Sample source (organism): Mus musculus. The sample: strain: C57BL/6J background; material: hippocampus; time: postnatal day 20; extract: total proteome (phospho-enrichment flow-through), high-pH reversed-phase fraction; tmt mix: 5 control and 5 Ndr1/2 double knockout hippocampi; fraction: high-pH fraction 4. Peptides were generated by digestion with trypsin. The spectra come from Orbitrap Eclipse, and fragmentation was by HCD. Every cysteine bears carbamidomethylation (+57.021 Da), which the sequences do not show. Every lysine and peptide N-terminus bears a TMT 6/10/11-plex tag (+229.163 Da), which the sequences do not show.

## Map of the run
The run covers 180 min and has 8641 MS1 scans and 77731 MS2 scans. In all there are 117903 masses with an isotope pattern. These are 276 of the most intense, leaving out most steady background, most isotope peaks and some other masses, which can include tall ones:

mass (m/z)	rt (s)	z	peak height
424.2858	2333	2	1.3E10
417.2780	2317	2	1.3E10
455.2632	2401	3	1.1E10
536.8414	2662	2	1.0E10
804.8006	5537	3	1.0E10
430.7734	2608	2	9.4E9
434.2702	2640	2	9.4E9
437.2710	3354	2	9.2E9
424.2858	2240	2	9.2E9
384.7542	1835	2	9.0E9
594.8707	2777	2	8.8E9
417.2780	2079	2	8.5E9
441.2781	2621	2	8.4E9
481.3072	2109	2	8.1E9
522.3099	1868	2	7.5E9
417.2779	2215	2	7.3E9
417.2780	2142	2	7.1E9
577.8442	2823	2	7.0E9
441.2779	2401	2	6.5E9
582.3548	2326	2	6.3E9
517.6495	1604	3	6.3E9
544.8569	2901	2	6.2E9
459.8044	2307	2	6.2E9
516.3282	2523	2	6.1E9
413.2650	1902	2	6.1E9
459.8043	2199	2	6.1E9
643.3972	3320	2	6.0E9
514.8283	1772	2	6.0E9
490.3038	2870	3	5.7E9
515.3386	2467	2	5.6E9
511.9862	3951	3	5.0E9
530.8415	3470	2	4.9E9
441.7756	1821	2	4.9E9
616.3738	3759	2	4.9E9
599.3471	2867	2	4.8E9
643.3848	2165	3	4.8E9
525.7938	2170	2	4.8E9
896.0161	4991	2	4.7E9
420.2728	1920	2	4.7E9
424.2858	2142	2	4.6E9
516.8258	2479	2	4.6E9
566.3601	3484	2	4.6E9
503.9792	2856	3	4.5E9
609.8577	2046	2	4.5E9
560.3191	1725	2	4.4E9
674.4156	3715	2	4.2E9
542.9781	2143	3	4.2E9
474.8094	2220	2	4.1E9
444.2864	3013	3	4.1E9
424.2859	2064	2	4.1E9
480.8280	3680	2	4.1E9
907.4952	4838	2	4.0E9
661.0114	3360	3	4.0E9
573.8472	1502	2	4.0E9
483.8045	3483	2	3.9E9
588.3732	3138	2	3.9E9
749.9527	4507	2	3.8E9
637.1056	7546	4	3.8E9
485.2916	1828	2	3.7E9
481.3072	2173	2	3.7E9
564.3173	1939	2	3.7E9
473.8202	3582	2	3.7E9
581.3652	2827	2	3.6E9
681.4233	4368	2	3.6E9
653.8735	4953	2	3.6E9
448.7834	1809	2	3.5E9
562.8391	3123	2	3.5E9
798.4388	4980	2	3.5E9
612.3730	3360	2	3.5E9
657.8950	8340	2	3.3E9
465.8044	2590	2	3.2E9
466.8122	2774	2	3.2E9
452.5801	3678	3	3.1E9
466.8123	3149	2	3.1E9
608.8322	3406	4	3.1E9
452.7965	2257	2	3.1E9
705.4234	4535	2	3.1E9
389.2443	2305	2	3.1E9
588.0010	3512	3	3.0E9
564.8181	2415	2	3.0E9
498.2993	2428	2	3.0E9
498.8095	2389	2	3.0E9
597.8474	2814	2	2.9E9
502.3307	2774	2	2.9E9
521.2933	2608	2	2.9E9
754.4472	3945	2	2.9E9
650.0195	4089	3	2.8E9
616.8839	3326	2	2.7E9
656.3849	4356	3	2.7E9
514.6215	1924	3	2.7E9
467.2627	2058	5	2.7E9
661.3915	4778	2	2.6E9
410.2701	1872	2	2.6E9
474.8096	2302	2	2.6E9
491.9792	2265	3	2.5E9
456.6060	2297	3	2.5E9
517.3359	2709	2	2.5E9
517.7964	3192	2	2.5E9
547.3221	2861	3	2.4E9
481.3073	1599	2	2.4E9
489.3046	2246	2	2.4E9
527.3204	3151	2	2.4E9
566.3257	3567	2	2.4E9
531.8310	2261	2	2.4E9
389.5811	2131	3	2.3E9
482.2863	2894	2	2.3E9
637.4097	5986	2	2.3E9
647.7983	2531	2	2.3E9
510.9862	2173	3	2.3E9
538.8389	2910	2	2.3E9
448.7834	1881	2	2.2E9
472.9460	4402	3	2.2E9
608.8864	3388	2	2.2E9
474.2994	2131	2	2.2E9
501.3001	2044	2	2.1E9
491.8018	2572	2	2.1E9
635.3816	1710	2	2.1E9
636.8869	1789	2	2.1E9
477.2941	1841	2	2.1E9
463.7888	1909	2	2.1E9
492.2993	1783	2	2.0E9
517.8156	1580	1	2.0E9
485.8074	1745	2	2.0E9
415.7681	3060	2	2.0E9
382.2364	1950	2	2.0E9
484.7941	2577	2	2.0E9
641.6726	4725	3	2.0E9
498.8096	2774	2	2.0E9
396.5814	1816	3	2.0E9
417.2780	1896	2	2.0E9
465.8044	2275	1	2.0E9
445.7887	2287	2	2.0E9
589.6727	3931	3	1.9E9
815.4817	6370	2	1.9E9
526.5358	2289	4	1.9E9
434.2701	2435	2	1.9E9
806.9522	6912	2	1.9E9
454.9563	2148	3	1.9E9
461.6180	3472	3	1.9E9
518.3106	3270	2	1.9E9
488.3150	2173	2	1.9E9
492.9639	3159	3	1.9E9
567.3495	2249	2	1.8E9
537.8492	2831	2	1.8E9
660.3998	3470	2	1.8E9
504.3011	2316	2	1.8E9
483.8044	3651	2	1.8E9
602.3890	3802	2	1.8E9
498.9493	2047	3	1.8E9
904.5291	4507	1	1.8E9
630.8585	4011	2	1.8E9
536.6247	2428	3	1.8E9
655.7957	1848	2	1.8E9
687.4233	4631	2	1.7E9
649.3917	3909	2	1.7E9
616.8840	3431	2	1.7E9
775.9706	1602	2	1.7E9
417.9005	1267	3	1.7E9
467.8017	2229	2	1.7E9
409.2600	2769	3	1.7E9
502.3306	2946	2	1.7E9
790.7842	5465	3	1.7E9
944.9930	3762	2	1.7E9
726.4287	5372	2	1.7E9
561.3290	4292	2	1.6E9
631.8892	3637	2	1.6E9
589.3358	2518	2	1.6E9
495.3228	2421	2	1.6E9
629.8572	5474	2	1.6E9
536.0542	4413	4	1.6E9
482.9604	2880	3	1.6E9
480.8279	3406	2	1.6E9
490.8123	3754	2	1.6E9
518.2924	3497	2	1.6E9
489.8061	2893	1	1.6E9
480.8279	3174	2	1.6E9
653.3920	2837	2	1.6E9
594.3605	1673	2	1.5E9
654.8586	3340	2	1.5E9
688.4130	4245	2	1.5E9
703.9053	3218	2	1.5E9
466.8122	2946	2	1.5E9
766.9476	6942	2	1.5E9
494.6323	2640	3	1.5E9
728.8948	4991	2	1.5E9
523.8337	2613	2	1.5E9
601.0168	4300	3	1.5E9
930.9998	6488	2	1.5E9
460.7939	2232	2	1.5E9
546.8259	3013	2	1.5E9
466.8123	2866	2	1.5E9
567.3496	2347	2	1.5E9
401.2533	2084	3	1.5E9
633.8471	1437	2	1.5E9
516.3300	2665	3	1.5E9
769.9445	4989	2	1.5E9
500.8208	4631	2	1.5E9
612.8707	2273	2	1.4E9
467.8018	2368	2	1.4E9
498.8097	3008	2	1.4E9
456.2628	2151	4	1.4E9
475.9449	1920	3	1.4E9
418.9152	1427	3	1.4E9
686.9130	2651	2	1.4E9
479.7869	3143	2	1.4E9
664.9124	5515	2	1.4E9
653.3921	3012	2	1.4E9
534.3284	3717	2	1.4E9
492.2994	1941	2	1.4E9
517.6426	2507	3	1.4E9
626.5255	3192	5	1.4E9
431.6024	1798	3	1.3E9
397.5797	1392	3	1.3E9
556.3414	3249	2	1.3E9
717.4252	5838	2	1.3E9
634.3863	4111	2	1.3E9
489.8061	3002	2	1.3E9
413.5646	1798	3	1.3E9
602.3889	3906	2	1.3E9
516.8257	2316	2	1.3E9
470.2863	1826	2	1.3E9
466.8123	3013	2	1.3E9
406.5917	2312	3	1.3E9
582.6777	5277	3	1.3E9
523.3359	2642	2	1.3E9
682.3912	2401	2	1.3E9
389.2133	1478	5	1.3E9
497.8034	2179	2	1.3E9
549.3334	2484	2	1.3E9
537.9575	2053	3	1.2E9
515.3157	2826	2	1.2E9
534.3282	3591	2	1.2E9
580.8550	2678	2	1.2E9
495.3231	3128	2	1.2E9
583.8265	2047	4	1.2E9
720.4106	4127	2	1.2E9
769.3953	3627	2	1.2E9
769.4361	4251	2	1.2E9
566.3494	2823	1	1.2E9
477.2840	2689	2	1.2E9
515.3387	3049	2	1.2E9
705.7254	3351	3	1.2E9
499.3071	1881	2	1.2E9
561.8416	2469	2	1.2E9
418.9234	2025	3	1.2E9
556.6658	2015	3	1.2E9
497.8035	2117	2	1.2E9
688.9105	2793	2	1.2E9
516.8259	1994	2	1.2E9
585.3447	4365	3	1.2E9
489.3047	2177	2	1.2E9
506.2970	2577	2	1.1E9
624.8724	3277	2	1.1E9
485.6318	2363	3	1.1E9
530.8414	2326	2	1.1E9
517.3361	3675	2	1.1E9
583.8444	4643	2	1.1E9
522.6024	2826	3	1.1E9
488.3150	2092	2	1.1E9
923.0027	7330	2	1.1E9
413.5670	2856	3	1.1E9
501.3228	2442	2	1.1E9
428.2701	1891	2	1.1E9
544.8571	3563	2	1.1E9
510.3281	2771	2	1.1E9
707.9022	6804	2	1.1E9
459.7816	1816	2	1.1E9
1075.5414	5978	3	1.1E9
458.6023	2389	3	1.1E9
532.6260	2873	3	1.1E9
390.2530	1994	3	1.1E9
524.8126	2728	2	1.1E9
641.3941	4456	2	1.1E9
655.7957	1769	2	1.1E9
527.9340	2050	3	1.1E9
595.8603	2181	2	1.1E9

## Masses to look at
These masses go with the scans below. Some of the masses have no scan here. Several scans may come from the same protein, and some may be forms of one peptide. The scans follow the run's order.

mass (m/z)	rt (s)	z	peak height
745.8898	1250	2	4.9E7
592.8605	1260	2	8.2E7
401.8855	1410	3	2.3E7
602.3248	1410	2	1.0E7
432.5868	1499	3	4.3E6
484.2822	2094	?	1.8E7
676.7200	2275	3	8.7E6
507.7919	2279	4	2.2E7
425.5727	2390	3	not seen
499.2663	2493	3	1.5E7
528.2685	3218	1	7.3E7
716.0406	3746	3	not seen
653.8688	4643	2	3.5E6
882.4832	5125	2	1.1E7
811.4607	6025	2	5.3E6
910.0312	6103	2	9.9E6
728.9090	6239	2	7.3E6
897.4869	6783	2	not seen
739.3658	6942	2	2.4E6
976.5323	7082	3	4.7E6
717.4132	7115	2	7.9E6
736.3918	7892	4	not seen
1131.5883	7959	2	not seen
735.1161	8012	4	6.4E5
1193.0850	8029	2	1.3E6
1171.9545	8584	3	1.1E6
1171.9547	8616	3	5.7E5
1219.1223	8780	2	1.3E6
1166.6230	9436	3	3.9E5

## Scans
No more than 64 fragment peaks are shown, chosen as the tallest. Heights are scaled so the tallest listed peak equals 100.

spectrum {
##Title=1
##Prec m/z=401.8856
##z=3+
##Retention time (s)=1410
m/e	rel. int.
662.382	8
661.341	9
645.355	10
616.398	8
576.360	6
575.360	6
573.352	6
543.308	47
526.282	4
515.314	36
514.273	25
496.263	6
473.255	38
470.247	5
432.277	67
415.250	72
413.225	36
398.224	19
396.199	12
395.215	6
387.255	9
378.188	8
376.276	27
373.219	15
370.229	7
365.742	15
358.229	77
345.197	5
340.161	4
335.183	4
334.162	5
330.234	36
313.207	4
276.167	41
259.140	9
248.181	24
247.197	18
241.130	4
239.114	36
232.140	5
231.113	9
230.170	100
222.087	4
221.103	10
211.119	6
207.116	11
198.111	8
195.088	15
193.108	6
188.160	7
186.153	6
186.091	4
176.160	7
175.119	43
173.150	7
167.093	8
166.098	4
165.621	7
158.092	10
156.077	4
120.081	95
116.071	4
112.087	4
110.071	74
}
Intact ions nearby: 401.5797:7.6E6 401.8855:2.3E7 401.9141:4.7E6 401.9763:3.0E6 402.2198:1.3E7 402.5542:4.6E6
Call: QGQFTHTR
Certainty: very strong
From: Ryanodine receptor 2 (Ryr2, E9Q401)
Annotation: 230.170 tag ion | 120.081 imm. F | 358.229 b1 | 110.071 imm. H | 415.250 b2 | 543.308 b3 | 175.119 y1 | 276.167 y2 | 330.234 a1 | 515.314 a3 | 413.225 y3 | 239.114 int. TH | 514.273 y4 | 398.224 b2-NH3 | 396.199 y3-NH3 | 207.116 y3^2+ | 158.092 y1-NH3 | 221.103 int. TH-H2O | 259.140 y2-NH3 | 387.255 a2 | 661.341 y5 | 198.111 y3-H2O^2+ | 211.119 int. TH-CO | 496.263 y4-H2O | 395.215 y3-H2O | 340.161 int. THT | 526.282 b3-NH3 | 112.087 imm. R-NH3

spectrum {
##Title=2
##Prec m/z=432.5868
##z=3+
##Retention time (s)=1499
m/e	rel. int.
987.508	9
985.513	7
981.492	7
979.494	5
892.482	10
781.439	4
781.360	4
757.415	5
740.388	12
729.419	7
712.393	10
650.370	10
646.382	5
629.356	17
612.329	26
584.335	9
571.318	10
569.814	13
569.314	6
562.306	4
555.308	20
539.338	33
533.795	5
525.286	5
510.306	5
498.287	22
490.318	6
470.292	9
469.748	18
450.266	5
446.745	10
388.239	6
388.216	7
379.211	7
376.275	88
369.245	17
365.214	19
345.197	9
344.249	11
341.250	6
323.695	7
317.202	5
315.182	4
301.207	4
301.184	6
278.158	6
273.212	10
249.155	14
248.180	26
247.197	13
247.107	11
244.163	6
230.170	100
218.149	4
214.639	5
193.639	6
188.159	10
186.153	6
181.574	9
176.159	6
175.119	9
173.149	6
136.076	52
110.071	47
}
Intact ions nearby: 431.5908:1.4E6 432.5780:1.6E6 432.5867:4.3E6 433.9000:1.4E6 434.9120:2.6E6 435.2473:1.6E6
Call: REGGQYK
Certainty: very strong
From: Ryanodine receptor 2 (Ryr2, E9Q401)
Annotation: 230.170 tag ion | 376.275 y1 | 136.076 imm. Y | 539.338 y2 | 612.329 b4-NH3 | 498.287 b2-NH3 | 555.308 b3-NH3 | 629.356 b4 | 249.155 b2-H2O^2+ | 740.388 b5-NH3 | 650.370 y3-NH3 | 729.419 a5 | 379.211 b5^2+ | 278.158 b3-NH3^2+ | 193.639 b1^2+ | 757.415 b5 | 315.182 b4^2+ | 781.439 y5

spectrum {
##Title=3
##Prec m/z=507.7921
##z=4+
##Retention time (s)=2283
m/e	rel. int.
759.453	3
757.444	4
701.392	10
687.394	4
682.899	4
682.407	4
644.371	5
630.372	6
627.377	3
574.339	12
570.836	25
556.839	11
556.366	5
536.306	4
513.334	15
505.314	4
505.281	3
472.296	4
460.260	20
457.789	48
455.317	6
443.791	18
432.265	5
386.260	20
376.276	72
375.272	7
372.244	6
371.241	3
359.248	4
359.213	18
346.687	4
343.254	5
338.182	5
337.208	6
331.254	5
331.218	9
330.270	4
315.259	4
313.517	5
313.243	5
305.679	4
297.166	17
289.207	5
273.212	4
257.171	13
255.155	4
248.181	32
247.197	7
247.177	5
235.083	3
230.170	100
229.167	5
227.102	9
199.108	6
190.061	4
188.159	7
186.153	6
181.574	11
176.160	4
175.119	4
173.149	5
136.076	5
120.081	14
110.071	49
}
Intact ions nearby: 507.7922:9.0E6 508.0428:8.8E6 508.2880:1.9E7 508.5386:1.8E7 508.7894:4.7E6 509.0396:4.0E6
Call: ETPKPEFNNHK
Certainty: very strong
From: Ryanodine receptor 2 (Ryr2, E9Q401)
Annotation: 230.170 tag ion | 376.276 y1 | 110.071 imm. H | 457.789 b4^2+ | 570.836 b6^2+ | 460.260 b2 | 359.213 b1 | 513.334 y2 | 120.081 imm. F | 257.171 y2^2+ | 701.392 b8^2+ | 331.218 a1 | 227.102 int. PE | 199.108 int. TP | 455.317 int. PK | 432.265 a2 | 644.371 b7^2+ | 556.366 int. TPK | 305.679 y3-NH3^2+ | 359.248 y1-NH3 | 627.377 y3

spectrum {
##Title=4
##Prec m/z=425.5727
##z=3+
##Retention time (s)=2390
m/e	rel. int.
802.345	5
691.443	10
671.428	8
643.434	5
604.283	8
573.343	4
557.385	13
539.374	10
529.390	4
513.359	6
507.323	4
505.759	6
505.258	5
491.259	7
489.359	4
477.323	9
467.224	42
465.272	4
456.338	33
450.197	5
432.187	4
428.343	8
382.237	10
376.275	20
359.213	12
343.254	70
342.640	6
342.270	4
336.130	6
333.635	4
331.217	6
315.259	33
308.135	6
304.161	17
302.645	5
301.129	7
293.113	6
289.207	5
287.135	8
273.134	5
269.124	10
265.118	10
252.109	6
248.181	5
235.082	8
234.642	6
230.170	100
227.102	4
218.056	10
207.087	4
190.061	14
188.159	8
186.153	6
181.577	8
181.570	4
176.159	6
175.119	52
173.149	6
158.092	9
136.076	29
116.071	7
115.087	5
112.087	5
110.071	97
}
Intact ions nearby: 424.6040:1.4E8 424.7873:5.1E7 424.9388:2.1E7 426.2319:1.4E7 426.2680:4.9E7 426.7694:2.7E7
Call: LLTNHYER
Certainty: very strong
From: Ryanodine receptor 2 (Ryr2, E9Q401) (or a close relative)
Annotation: 230.170 tag ion | 110.071 imm. H | 343.254 b1 | 175.119 y1 | 467.224 y3 | 315.259 a1 | 456.338 b2 | 136.076 imm. Y | 304.161 y2 | 557.385 b3 | 265.118 int. YE-CO | 539.374 b3-H2O | 158.092 y1-NH3 | 604.283 y4 | 671.428 b4 | 287.135 y2-NH3 | 428.343 a2 | 301.129 int. HY | 252.109 int. NH | 293.113 int. YE | 273.134 int. HY-CO | 450.197 y3-NH3 | 302.645 y4^2+ | 112.087 imm. R-NH3 | 802.345 y6-NH3 | 643.434 a4 | 529.390 a3

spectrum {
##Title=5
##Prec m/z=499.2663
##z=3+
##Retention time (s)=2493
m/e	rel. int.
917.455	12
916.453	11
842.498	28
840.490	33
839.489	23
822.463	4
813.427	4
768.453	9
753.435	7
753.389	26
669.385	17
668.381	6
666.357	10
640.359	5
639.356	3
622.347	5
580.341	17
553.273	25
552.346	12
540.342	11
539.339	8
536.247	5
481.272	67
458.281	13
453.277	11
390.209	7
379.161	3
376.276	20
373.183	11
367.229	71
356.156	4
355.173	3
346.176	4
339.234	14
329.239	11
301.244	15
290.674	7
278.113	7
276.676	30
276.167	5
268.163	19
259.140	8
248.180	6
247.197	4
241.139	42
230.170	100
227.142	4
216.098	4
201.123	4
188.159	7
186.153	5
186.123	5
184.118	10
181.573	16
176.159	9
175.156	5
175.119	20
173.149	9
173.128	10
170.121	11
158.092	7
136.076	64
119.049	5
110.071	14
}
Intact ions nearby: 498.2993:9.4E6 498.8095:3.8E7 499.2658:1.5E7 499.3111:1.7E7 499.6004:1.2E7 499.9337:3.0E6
Call: HNVYSIYNTR
Certainty: very strong
From: Ryanodine receptor 2 (Ryr2, E9Q401)
Annotation: 230.170 tag ion | 367.229 b1 | 481.272 b2 | 136.076 imm. Y | 241.139 b2^2+ | 753.389 y6 | 553.273 y4 | 175.119 y1 | 580.341 b3 | 110.071 imm. H | 339.234 a1 | 917.455 y7 M+1 | 552.346 a3 | 916.453 y7 | 373.183 y3-NH3 | 453.277 a2 | 173.128 int. SI-CO | 666.357 y5 | 184.118 b1^2+ | 259.140 y2-NH3 | 278.113 int. YN | 158.092 y1-NH3 | 390.209 y3 | 290.674 b3^2+ | 536.247 y4-NH3 | 276.167 y2 | 201.123 int. SI | 216.098 int. NT | 379.161 int. YNT

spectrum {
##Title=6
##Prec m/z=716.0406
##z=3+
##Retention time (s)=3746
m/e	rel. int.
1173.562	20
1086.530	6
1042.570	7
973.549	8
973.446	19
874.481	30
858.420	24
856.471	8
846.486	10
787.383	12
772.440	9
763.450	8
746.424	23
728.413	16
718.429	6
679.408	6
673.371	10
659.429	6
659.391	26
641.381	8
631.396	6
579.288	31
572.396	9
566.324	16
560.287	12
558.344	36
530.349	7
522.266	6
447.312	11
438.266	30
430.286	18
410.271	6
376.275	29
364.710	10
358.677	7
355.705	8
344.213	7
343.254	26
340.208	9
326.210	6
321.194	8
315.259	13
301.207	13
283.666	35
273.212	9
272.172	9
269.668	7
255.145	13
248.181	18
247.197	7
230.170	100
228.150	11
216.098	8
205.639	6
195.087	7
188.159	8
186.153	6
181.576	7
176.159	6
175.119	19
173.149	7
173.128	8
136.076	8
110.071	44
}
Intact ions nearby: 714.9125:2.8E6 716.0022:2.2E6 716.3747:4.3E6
Call: ISQTSQVSIDAAHGYSPR
Certainty: very strong
From: Ryanodine receptor 2 (Ryr2, E9Q401)
Annotation: 230.170 tag ion | 110.071 imm. H | 558.344 b3 | 579.288 y5 | 874.481 b6 | 659.391 b4 | 343.254 b1 | 858.420 y8 | 746.424 b5 | 1173.562 y11 | 175.119 y1 | 973.446 y9 | 430.286 b2 | 728.413 b5-H2O | 255.145 y2-NH3 | 315.259 a1 | 787.383 y7 | 846.486 a6 | 272.172 y2 | 641.381 b4-H2O | 136.076 imm. Y | 216.098 int. SQ | 973.549 b7 | 856.471 b6-H2O | 358.677 y6^2+ | 195.087 int. HG | 530.349 a3 | 1042.570 b8-H2O | 718.429 a5 | 1086.530 y10 | 631.396 a4 | 522.266 y4

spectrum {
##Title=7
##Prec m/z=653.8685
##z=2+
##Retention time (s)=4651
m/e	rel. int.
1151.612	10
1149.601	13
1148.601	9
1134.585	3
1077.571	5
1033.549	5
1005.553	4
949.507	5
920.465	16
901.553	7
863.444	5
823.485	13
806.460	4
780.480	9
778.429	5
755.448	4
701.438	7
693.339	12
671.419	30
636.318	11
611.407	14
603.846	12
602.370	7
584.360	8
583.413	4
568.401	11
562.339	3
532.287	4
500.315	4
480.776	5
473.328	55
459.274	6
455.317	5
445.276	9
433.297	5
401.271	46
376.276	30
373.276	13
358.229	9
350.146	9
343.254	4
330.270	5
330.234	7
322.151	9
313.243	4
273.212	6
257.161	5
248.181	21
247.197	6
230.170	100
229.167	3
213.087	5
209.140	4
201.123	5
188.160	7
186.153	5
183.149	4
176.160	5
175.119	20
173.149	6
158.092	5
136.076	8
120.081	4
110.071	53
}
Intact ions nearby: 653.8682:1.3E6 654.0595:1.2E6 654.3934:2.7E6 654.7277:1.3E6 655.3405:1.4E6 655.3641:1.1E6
Call: QYDGIGGLVR
Certainty: very strong
From: Ryanodine receptor 2 (Ryr2, E9Q401)
Annotation: 230.170 tag ion | 671.419 y7 | 175.119 y1 | 920.465 b7 | 693.339 b4 | 636.318 b3 | 358.229 b1 | 136.076 imm. Y | 330.234 a1 | 863.444 b6 | 1033.549 b8 | 949.507 y9 | 158.092 y1-NH3 | 257.161 y2-NH3 | 1005.553 a8

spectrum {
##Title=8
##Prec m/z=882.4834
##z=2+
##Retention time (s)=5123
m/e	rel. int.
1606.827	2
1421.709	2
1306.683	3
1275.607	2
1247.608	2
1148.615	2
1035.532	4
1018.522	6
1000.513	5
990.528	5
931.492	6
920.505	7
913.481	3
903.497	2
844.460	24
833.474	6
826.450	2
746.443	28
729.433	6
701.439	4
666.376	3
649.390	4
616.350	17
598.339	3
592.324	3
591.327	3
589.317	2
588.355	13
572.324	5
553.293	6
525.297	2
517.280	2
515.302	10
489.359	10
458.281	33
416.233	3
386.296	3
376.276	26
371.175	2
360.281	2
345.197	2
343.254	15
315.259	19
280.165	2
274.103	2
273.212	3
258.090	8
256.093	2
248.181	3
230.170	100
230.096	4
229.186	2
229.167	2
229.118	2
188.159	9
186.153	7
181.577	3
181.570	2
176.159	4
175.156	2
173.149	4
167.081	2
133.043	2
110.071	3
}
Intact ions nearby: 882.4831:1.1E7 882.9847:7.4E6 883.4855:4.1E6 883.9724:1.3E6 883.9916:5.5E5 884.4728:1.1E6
Call: IDGTIDSSPCLK
Certainty: very strong
From: Ryanodine receptor 2 (Ryr2, E9Q401)
Annotation: 230.170 tag ion | 458.281 b2 | 746.443 y4 | 376.276 y1 | 844.460 b6 | 315.259 a1 | 616.350 b4 | 343.254 b1 | 588.355 a4 | 515.302 b3 | 489.359 y2 | 258.090 int. PC | 920.505 y6 | 931.492 b7 | 1018.522 b8 | 729.433 b5 | 833.474 y5 | 990.528 a8 | 1000.513 b8-H2O | 649.390 y3 | 230.096 int. PC-CO | 1035.532 y7 | 701.439 a5 | 1306.683 y10 | 598.339 b4-H2O | 913.481 b7-H2O | 371.175 int. PCL | 274.103 int. DGT | 903.497 a7 | 826.450 b6-H2O | 256.093 int. DGT-H2O | 1148.615 y8 | 133.043 imm. C(cam) | 1275.607 b10 | 1247.608 a10 | 1421.709 y11 | 229.118 int. ID

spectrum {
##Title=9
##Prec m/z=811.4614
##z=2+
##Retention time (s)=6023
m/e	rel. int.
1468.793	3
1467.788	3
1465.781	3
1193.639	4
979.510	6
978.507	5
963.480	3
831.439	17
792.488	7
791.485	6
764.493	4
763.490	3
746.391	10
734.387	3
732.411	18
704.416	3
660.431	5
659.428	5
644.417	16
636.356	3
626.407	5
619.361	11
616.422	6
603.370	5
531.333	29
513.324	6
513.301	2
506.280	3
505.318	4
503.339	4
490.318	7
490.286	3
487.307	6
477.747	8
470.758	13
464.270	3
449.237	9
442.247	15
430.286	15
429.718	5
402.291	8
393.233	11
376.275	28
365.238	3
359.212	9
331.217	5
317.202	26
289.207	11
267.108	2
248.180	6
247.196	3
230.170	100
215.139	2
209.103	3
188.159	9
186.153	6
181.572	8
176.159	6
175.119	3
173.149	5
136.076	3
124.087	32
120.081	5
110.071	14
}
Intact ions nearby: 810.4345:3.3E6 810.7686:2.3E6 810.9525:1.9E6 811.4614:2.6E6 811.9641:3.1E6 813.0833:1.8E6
Call: SITLFPDENK
Certainty: very strong
From: Ryanodine receptor 2 (Ryr2, E9Q401)
Annotation: 230.170 tag ion | 531.333 b3 | 376.275 y1 | 317.202 b1 | 831.439 y5 | 644.417 b4 | 430.286 b2 | 289.207 a1 | 619.361 y3 | 402.291 a2 | 490.318 y2 | 791.485 b5 | 513.324 b3-H2O | 979.510 y6 M+1 | 616.422 a4 | 978.507 y6 | 120.081 imm. F | 626.407 b4-H2O | 503.339 a3 | 734.387 y4 | 763.490 a5

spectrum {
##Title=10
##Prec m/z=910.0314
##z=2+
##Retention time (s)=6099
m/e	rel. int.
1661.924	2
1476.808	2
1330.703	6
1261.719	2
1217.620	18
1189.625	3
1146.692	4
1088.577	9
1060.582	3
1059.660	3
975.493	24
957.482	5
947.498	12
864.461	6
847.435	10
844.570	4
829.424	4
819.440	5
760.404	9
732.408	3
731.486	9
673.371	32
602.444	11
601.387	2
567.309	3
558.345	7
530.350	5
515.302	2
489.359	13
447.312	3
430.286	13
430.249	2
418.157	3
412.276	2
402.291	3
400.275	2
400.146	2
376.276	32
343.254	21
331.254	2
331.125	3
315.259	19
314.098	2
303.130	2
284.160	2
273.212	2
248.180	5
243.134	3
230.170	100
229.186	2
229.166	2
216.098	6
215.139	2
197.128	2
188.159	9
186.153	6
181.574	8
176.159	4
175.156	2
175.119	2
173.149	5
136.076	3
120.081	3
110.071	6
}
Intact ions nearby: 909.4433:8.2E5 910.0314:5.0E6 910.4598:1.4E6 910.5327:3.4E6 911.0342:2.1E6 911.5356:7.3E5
Call: LSQDSSQIELLK
Certainty: very strong
From: Ryanodine receptor 2 (Ryr2, E9Q401) (or a close relative)
Annotation: 230.170 tag ion | 673.371 b4 | 376.276 y1 | 975.493 b7 | 343.254 b1 | 315.259 a1 | 1217.620 b9 | 430.286 b2 | 489.359 y2 | 947.498 a7 | 602.444 y3 | 847.435 b6 | 1088.577 b8 | 731.486 y4 | 760.404 b5 | 558.345 b3 | 216.098 int. SQ | 1330.703 b10 | 530.350 a3 | 819.440 a6 | 957.482 b7-H2O | 844.570 y5 | 1146.692 y8 | 829.424 b6-H2O | 331.125 int. SQD | 732.408 a5 | 1189.625 a9 | 418.157 int. SQDS | 243.134 int. IE | 402.291 a2 | 1060.582 a8 | 1059.660 y7 | 1476.808 y11 | 412.276 b2-H2O | 215.139 int. IE-CO | 1261.719 y9 | 303.130 int. SSQ

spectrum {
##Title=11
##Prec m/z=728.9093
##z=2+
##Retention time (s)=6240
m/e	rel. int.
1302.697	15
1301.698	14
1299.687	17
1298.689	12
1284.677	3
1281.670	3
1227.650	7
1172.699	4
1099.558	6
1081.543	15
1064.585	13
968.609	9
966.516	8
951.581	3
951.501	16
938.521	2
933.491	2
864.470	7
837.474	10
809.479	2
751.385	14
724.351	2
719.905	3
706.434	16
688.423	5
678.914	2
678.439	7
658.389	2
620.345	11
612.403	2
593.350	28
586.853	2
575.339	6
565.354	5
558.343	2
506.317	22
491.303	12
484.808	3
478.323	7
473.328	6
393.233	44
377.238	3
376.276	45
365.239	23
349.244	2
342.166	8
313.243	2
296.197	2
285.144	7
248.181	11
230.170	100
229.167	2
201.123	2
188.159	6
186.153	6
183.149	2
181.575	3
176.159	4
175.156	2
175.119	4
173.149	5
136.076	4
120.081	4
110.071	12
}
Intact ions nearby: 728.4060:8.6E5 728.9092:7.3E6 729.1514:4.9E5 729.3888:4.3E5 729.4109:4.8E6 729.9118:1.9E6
Call: YLSLMEDK
Certainty: very strong
From: Ryanodine receptor 2 (Ryr2, E9Q401)
Annotation: 230.170 tag ion | 376.276 y1 | 393.233 b1 | 593.350 b3 | 365.239 a1 | 506.317 b2 | 706.434 b4 | 951.501 y6 | 1081.543 b7 | 751.385 y4 | 1064.585 y7 | 491.303 y2 | 620.345 y3 | 837.474 b5 | 966.516 b6 | 478.323 a2 | 864.470 y5 | 678.439 a4 | 575.339 b3-H2O | 688.423 b4-H2O | 565.354 a3 | 136.076 imm. Y | 719.905 prec-H2O^2+ | 938.521 a6 | 201.123 int. LS | 809.479 a5 | 933.491 y6-H2O

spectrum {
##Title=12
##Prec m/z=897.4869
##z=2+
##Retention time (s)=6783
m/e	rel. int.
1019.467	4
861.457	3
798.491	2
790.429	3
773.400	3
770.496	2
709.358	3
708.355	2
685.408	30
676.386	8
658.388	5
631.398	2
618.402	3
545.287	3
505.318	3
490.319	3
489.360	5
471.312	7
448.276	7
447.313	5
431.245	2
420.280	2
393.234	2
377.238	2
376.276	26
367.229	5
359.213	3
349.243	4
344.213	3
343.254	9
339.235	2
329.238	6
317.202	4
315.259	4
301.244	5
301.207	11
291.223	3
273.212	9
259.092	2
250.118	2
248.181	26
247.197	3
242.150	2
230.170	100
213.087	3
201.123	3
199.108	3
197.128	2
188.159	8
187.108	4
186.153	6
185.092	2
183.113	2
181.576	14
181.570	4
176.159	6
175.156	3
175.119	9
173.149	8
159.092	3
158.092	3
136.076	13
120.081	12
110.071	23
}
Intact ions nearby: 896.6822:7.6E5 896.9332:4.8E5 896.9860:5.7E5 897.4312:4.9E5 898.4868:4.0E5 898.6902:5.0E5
Call: AFLDNAAEDLEK
Certainty: very strong
From: Ryanodine receptor 2 (Ryr2, E9Q401)
Annotation: 230.170 tag ion | 376.276 y1 | 120.081 imm. F | 301.207 b1 | 273.212 a1 | 676.386 b4 | 448.276 b2 | 773.400 b5-NH3 | 505.318 y2 | 790.429 b5 | 618.402 y3 | 420.280 a2

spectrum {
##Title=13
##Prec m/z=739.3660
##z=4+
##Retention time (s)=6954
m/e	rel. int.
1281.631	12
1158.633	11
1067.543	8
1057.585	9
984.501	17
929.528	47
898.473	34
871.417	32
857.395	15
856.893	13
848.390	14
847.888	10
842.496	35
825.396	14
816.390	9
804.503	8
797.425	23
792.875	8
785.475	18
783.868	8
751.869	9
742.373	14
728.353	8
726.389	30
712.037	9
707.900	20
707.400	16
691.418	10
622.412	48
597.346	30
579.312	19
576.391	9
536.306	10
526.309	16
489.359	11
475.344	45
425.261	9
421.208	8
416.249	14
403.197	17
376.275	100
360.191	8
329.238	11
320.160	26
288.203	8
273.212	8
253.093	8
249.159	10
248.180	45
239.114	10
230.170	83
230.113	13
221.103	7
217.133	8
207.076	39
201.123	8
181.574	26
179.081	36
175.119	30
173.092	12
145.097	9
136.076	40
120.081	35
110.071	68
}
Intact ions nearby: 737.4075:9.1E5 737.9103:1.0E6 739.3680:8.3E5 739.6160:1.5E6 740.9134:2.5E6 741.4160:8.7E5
Call: WYYELM[+15.9949]VDHTEPFVTAEATHLR at M+1
Certainty: strong
From: Ryanodine receptor 2 (Ryr2, E9Q401)
Annotation: 230.170 tag ion | 110.071 imm. H | 136.076 imm. Y | 120.081 imm. F | 898.473 y8 | 871.417 b4 | 597.346 y5 | 726.389 y6 | 175.119 y1 | 797.425 y7 | 579.312 b2 | 984.501 b5 | 526.309 y4 | 857.395 b11^2+ M+1 | 848.390 b11-H2O^2+ M+1 | 416.249 b1 | 742.373 b3 | 856.893 b11^2+ | 1281.631 b8-CH4SO | 847.888 b11-H2O^2+ | 425.261 y3 | 1067.543 b6-CH4SO | 288.203 y2 | 360.191 int. LM[+15.9949]V

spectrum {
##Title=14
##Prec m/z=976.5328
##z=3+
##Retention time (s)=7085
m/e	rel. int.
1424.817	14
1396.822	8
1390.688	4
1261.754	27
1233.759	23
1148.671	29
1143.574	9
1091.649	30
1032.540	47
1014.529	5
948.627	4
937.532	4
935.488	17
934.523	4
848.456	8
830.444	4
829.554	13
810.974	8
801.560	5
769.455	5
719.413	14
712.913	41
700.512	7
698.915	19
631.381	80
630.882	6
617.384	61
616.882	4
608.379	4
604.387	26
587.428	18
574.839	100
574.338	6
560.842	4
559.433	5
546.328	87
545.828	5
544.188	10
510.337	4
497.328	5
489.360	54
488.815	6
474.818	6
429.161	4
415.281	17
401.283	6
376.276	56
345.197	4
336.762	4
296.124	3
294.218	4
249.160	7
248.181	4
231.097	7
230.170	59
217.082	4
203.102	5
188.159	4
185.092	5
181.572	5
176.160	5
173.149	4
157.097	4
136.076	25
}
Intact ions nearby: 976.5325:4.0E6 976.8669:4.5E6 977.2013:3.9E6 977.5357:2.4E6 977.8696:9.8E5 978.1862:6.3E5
Call: KLEFDGLYITEQPSEDDIK
Certainty: very strong
From: Ryanodine receptor 2 (Ryr2, E9Q401) (or a close relative)
Annotation: 574.839 b6^2+ | 546.328 b5^2+ | 631.381 b7^2+ | 230.170 tag ion | 376.276 y1 | 489.360 y2 | 1032.540 y7 | 712.913 b8^2+ | 1091.649 b5 | 1148.671 b6 | 1261.754 b7 | 604.387 y3 | 136.076 imm. Y | 1233.759 a7 | 587.428 b1 | 415.281 b3^2+ | 935.488 y6 | 719.413 y4 | 1424.817 b8 | 829.554 b3 | 544.188 int. PSEDD | 1143.574 y8-NH3 | 848.456 y5 | 1396.822 a8 | 810.974 b10-H2O^2+ | 700.512 b2 | 231.097 int. TE | 488.815 b4^2+ | 559.433 a1 | 185.092 int. PS | 769.455 b9^2+ | 203.102 int. TE-CO | 1014.529 y7-H2O | 801.560 a3 | 429.161 int. PSED | 830.444 y5-H2O | 1390.688 y10 | 294.218 b1^2+ | 157.097 int. PS-CO | 217.082 int. SE

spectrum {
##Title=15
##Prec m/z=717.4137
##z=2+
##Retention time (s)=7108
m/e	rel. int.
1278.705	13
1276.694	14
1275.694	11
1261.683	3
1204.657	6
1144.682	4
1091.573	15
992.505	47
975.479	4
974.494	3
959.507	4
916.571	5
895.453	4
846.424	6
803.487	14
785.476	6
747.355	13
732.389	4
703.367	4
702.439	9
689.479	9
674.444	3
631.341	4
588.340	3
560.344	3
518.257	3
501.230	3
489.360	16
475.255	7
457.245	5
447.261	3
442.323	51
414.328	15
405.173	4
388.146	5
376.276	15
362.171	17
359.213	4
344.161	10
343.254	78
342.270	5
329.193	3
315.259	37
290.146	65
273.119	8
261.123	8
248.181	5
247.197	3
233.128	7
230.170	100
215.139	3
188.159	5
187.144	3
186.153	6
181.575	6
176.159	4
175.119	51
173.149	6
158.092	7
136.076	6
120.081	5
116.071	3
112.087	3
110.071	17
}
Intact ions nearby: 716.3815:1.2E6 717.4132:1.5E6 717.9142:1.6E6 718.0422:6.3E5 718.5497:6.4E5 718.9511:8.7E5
Call: LVPYTLLDDR
Certainty: very strong
From: Ryanodine receptor 2 (Ryr2, E9Q401)
Annotation: 230.170 tag ion | 343.254 b1 | 290.146 y2 | 442.323 b2 | 175.119 y1 | 992.505 y8 | 315.259 a1 | 362.171 int. PYT | 414.328 a2 | 1091.573 y9 | 803.487 b5 | 344.161 int. PYT-H2O | 702.439 b4 | 261.123 int. PY | 273.119 y2-NH3 | 475.255 int. PYTL | 233.128 int. PY-CO | 158.092 y1-NH3 | 785.476 b5-H2O | 136.076 imm. Y | 916.571 b6 | 388.146 y3-NH3 | 732.389 y6 | 405.173 y3 | 1144.682 b8 | 703.367 int. PYTLLD | 895.453 y7 | 975.479 y8-NH3 | 631.341 y5 | 215.139 int. TL | 518.257 y4 | 674.444 a4 | 187.144 int. TL-CO | 974.494 y8-H2O | 501.230 y4-NH3 | 112.087 imm. R-NH3 | 588.340 int. PYTLL

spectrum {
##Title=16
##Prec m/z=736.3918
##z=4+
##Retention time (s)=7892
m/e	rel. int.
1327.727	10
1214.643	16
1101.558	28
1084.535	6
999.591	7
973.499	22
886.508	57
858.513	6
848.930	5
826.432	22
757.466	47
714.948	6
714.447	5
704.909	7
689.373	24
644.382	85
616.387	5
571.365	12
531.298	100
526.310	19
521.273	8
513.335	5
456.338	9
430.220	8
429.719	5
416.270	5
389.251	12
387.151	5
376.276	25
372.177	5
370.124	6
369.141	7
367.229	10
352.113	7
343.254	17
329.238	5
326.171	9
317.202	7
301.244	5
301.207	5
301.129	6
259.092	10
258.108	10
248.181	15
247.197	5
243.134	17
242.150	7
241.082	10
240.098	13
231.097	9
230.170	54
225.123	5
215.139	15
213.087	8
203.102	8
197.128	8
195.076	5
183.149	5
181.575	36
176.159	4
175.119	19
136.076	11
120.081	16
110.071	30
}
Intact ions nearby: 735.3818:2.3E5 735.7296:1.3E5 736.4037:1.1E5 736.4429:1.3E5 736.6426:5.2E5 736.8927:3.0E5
Call: SVDILELTEQEELLQFHYHTLR
Certainty: very strong
From: Ryanodine receptor 2 (Ryr2, E9Q401)
Annotation: 531.298 b3 | 644.382 b4 | 886.508 b6 | 230.170 tag ion | 757.466 b5 | 110.071 imm. H | 1101.558 y8 | 689.373 y5 | 826.432 y6 | 973.499 y7 | 526.310 y4 | 175.119 y1 | 243.134 int. LE | 120.081 imm. F | 1214.643 y9 | 215.139 int. LT | 240.098 int. EQ-H2O | 389.251 y3 | 136.076 imm. Y | 258.108 int. EQ | 241.082 int. EE-H2O | 259.092 int. EE | 1327.727 y10 | 231.097 int. TE | 197.128 int. LT-H2O | 203.102 int. TE-CO | 213.087 int. TE-H2O | 369.141 int. EQE-H2O | 317.202 b1 | 242.150 int. LQ | 999.591 b7 | 1084.535 y8-NH3 | 301.129 int. HY | 858.513 a6 | 387.151 int. EQE | 225.123 int. LE-H2O | 616.387 a4 | 848.930 y13-NH3^2+ | 372.177 int. EEL | 416.270 b2

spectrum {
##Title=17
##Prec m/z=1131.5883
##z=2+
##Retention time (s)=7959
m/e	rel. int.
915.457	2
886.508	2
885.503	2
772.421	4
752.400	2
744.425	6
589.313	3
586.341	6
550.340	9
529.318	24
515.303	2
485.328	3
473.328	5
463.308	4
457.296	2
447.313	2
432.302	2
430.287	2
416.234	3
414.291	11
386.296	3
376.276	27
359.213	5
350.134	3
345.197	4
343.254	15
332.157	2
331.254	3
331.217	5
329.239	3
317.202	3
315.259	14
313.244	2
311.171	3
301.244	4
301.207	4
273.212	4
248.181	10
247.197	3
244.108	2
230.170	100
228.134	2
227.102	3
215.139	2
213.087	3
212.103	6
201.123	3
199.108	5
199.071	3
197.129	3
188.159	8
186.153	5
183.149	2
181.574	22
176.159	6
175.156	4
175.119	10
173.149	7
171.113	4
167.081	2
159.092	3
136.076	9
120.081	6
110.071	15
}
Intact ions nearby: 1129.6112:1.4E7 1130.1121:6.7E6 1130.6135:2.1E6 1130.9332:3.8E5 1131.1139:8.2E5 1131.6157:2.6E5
Call: LAN[+0.9840]GWIYGEIYSDSSK
Certainty: very strong
From: Ryanodine receptor 2 (Ryr2, E9Q401)
Annotation: 230.170 tag ion | 376.276 y1 | 529.318 b3 | 343.254 b1 | 315.259 a1 | 414.291 b2 | 136.076 imm. Y | 550.340 y3 | 586.341 b4 | 744.425 a5 | 463.308 y2 | 772.421 b5 | 386.296 a2 | 350.134 int. YGE | 159.092 imm. W | 752.400 y5 | 915.457 y6 | 886.508 b6 M+1 | 885.503 b6

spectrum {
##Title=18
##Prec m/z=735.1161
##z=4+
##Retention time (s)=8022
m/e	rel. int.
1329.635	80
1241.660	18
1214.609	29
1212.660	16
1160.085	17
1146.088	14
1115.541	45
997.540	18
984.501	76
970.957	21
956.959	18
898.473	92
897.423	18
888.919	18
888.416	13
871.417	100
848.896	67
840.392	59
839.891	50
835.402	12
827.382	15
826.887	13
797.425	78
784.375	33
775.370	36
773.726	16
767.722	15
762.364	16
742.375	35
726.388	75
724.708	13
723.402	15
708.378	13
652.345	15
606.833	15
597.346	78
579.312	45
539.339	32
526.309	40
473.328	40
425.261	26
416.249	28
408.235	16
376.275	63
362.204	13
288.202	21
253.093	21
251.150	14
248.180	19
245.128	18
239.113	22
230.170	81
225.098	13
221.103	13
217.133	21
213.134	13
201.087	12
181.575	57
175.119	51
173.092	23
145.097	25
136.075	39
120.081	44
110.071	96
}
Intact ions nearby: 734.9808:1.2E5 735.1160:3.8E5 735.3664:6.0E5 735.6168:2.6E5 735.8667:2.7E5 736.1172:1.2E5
Call: WYYELMVDHTEPFVTAEATHLR
Certainty: very strong
From: Ryanodine receptor 2 (Ryr2, E9Q401)
Annotation: 871.417 b4 | 110.071 imm. H | 898.473 y8 | 230.170 tag ion | 1329.635 b8 | 597.346 y5 | 797.425 y7 | 984.501 b5 | 726.388 y6 | 848.896 b11^2+ | 840.392 b11-H2O^2+ M+1 | 175.119 y1 | 839.891 b11-H2O^2+ | 1115.541 b6 | 579.312 b2 | 120.081 imm. F | 526.309 y4 | 136.075 imm. Y | 775.370 b10-H2O^2+ | 742.375 b3 | 784.375 b10^2+ | 1214.609 b7 | 416.249 b1 | 425.261 y3 | 145.097 int. TA-CO | 173.092 int. TA | 239.113 int. HT | 288.202 y2 | 970.957 b13^2+ | 253.093 int. DH | 217.133 int. PF-CO | 888.919 b12-H2O^2+ M+1 | 1241.660 y11 | 245.128 int. PF | 997.540 y9 | 897.423 b12^2+ | 408.235 y3-NH3 | 251.150 int. HL | 221.103 int. HT-H2O | 888.416 b12-H2O^2+ | 225.098 int. DH-CO | 213.134 y3^2+ | 708.378 y6-H2O | 201.087 int. AE

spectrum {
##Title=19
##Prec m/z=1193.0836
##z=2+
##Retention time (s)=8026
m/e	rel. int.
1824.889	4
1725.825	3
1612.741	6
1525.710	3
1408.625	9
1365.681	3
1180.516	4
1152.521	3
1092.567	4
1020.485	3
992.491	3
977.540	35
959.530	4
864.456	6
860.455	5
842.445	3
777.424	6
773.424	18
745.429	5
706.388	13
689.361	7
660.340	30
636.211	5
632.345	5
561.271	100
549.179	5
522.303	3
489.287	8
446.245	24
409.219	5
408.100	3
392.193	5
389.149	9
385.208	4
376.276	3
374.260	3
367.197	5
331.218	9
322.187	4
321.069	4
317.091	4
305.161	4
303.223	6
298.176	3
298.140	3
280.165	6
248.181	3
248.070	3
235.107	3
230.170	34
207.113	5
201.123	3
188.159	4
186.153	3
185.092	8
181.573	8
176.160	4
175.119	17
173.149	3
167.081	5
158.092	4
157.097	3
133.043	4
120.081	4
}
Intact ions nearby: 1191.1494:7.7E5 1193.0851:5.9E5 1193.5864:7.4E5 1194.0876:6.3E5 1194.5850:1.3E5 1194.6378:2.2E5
Call: TDDVISCCLDLSAPSISFR
Certainty: very strong
From: Ryanodine receptor 2 (Ryr2, E9Q401)
Annotation: 561.271 b3 | 977.540 y9 | 230.170 tag ion | 660.340 b4 | 446.245 b2 | 773.424 b5 | 175.119 y1 | 706.388 y6 | 331.218 b1 | 1408.625 b10 | 389.149 int. CLD | 185.092 int. PS | 689.361 y6-NH3 | 1612.741 y14 | 864.456 y8 | 303.223 a1 | 280.165 int. PSI-H2O | 777.424 y7 | 207.113 int. SF-CO | 860.455 b6 | 632.345 a4 | 409.219 y3 | 167.081 int. PS-H2O | 392.193 y3-NH3 | 549.179 int. CCLD | 745.429 a5 | 133.043 imm. C(cam) | 305.161 y2-NH3 | 1092.567 y10 | 959.530 y9-H2O | 1824.889 y16 | 158.092 y1-NH3 | 322.187 y2 | 385.208 int. PSIS | 321.069 int. CC | 120.081 imm. F | 1180.516 b8 | 842.445 b6-H2O | 298.176 int. PSI | 1365.681 y12 | 1725.825 y15 | 201.123 int. IS | 1525.710 y13 | 408.100 int. SCC | 1020.485 b7 | 992.491 a7 | 248.070 int. SC | 157.097 int. PS-CO | 1152.521 a8 | 235.107 int. SF | 522.303 y4

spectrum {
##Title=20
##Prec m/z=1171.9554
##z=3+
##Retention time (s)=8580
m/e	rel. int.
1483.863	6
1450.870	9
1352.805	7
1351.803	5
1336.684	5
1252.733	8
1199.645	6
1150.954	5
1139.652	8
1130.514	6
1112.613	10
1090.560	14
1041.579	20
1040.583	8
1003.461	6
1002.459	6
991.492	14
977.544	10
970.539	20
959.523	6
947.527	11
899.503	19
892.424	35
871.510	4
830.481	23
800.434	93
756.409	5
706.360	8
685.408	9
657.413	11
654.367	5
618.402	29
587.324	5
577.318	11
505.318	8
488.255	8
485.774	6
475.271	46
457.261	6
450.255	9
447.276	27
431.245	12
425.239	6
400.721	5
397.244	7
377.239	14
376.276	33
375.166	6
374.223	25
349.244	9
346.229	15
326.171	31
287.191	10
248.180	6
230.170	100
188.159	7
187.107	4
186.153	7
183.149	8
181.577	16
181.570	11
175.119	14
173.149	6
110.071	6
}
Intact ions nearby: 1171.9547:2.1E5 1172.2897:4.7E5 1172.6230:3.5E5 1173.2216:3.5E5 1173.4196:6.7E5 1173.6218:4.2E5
Call: GSTPLDVAAASVM[+15.9949]DNNELALALREPDLEK
Certainty: very strong
From: Ryanodine receptor 2 (Ryr2, E9Q401)
Annotation: 230.170 tag ion | 800.434 b6 | 475.271 b3 | 376.276 y1 | 326.171 int. PLD | 618.402 y3 | 447.276 a3 | 374.223 b2 | 830.481 y5 | 1041.579 b9 | 970.539 b8 | 899.503 b7 | 346.229 a2 | 657.413 a5 | 977.544 y15^2+ | 287.191 b1 | 1112.613 b10 | 685.408 b5 | 505.318 y2 | 425.239 int. PLDV | 1199.645 b11 | 959.523 y6 | 1483.863 y11 | 457.261 b3-H2O | 187.107 int. SV | 871.510 a7

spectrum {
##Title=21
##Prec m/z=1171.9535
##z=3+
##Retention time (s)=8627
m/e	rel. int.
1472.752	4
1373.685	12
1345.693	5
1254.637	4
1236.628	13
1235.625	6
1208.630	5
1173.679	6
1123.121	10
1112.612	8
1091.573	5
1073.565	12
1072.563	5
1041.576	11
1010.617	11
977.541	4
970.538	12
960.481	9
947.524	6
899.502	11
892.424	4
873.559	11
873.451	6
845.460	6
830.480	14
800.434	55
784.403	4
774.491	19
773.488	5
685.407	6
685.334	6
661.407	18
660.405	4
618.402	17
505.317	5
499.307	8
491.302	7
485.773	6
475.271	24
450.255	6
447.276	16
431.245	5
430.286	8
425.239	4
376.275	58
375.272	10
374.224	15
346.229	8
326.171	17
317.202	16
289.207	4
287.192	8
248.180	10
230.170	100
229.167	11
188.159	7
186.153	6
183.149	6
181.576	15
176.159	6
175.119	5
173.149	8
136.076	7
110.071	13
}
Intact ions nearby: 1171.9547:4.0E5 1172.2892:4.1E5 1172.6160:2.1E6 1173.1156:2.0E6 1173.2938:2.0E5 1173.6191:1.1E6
Same precursor as scan 20. Recurring here: that scan's b8, b9, b10, y1, y2, y3, y5 and y15^2+.
Call: GSTPLDVAAASVM[+15.9949]DNNELALALREPDLEK
Certainty: very strong
From: Ryanodine receptor 2 (Ryr2, E9Q401)
Annotation: 230.170 tag ion | 376.275 y1 | 800.434 b6 | 475.271 b3 | 326.171 int. PLD | 618.402 y3 | 447.276 a3 | 374.224 b2 | 830.480 y5 | 970.538 b8 | 1041.576 b9 | 899.502 b7 | 346.229 a2 | 1112.612 b10 | 287.192 b1 | 685.407 b5 | 505.317 y2 | 425.239 int. PLDV | 977.541 y15^2+

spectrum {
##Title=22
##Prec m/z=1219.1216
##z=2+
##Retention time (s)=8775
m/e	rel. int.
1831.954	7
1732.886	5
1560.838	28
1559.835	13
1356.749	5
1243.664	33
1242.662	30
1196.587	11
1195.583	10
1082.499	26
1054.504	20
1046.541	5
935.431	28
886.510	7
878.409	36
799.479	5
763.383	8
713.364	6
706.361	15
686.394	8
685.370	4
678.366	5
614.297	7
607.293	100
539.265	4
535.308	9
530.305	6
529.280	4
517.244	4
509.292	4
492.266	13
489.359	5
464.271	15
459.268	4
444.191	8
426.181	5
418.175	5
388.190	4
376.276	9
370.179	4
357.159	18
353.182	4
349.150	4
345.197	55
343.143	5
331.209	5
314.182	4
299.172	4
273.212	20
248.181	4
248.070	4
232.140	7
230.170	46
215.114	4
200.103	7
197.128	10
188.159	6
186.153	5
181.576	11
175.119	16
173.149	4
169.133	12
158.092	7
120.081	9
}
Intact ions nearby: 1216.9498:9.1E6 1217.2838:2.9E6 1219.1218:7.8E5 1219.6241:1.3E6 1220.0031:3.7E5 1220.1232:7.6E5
Call: DFDVGDGFIPVCSLGVAQVGR
Certainty: very strong
From: Ryanodine receptor 2 (Ryr2, E9Q401)
Annotation: 607.293 b3 | 345.197 b1 | 230.170 tag ion | 878.409 b6 | 1243.664 y12 M+1 | 1242.662 y12 | 935.431 b7 | 1082.499 b8 | 1054.504 a8 | 357.159 int. PVC | 175.119 y1 | 464.271 a2 | 706.361 b4 | 1559.835 y15 | 492.266 b2 | 169.133 int. PV-CO | 1196.587 b9 M+1 | 1195.583 b9 | 197.128 int. PV | 120.081 imm. F | 444.191 int. PVCS | 686.394 y7 | 763.383 b5 | 614.297 int. PVCSLG | 200.103 int. AQ | 886.510 y9 | 232.140 y2 | 158.092 y1-NH3 | 530.305 y5 | 678.366 a4 | 1046.541 y10 | 418.175 int. CSLG | 331.209 y3 | 799.479 y8 | 215.114 y2-NH3 | 459.268 y4 | 314.182 y3-NH3 | 248.070 int. CS | 299.172 int. VAQ

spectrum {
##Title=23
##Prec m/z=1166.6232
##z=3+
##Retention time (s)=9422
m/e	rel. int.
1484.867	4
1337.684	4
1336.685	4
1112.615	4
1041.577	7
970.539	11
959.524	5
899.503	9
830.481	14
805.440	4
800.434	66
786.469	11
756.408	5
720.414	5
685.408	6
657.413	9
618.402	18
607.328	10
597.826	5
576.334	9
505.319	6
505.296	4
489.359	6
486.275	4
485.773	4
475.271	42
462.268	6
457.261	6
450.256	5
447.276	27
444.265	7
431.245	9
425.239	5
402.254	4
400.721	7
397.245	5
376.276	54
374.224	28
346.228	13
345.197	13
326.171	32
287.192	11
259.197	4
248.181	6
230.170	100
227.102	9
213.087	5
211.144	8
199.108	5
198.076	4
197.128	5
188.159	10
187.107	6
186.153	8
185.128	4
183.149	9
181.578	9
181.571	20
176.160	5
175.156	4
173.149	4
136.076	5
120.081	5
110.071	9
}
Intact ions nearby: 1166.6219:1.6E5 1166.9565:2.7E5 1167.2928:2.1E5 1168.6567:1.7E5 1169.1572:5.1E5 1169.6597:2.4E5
Against scan 21, this peptide measures about 15.99 Da lighter. Recurring here: scan 21's b7, b8, b9, b10, y1, y2, y3 and y5.
Call: GSTPLDVAAASVMDNNELALALREPDLEK
Certainty: very strong
From: Ryanodine receptor 2 (Ryr2, E9Q401)
Annotation: 230.170 tag ion | 800.434 b6 | 376.276 y1 | 475.271 b3 | 326.171 int. PLD | 374.224 b2 | 447.276 a3 | 618.402 y3 | 830.481 y5 | 346.228 a2 | 287.192 b1 | 970.539 b8 | 899.503 b7 | 227.102 int. EP | 657.413 a5 | 183.149 int. PL-CO | 211.144 int. PL | 1041.577 b9 | 685.408 b5 | 505.319 y2 | 187.107 int. SV | 457.261 b3-H2O | 425.239 int. PLDV | 959.524 y6 | 199.108 int. TP | 213.087 int. PD | 185.128 int. LA | 259.197 a1 | 1112.615 b10

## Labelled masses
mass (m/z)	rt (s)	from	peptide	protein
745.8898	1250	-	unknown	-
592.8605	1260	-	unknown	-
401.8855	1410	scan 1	QGQFTHTR	Ryr2
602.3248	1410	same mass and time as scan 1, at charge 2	QGQFTHTR	Ryr2
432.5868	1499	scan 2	REGGQYK	Ryr2
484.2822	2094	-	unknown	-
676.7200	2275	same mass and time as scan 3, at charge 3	ETPKPEFNNHK	Ryr2
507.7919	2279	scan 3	ETPKPEFNNHK	Ryr2
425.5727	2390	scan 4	LLTNHYER	Ryr2 (or a close relative)
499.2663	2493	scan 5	HNVYSIYNTR	Ryr2
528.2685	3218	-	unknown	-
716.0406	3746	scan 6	ISQTSQVSIDAAHGYSPR	Ryr2
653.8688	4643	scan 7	QYDGIGGLVR	Ryr2
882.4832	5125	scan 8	IDGTIDSSPCLK	Ryr2
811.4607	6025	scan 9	SITLFPDENK	Ryr2
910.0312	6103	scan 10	LSQDSSQIELLK	Ryr2 (or a close relative)
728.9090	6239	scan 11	YLSLMEDK	Ryr2
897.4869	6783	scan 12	AFLDNAAEDLEK	Ryr2
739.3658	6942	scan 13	WYYELM[+15.9949]VDHTEPFVTAEATHLR at M+1	Ryr2
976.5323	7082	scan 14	KLEFDGLYITEQPSEDDIK	Ryr2 (or a close relative)
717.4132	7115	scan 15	LVPYTLLDDR	Ryr2
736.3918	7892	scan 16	SVDILELTEQEELLQFHYHTLR	Ryr2
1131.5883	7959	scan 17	LAN[+0.9840]GWIYGEIYSDSSK	Ryr2
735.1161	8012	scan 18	WYYELMVDHTEPFVTAEATHLR	Ryr2
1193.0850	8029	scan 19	TDDVISCCLDLSAPSISFR	Ryr2
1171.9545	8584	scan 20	GSTPLDVAAASVM[+15.9949]DNNELALALREPDLEK	Ryr2
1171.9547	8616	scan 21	GSTPLDVAAASVM[+15.9949]DNNELALALREPDLEK	Ryr2
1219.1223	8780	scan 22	DFDVGDGFIPVCSLGVAQVGR	Ryr2
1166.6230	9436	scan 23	GSTPLDVAAASVMDNNELALALREPDLEK	Ryr2

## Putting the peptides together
- Scans 1, 2, 3, 4, 5, 6, 7, 8, 9, 10, 11, 12, 13, 14, 15, 16, 17, 18, 19, 20, 21, 22 and 23: 20 peptides of Ryanodine receptor 2 (Ryr2, E9Q401). These scans cover residues 305-312, 673-694, 751-769, 1032-1041, 1194-1214, 1273-1284, 1364-1374, 1639-1660, 1736-1745, 2090-2099, 2235-2263, 2608-2615, 2736-2751, 2806-2823, 3058-3069, 3076-3083, 3177-3186, 3957-3968, 4385-4391 and 4608-4626 of its 4966 residues. 3 of the peptides could also come from a close relative.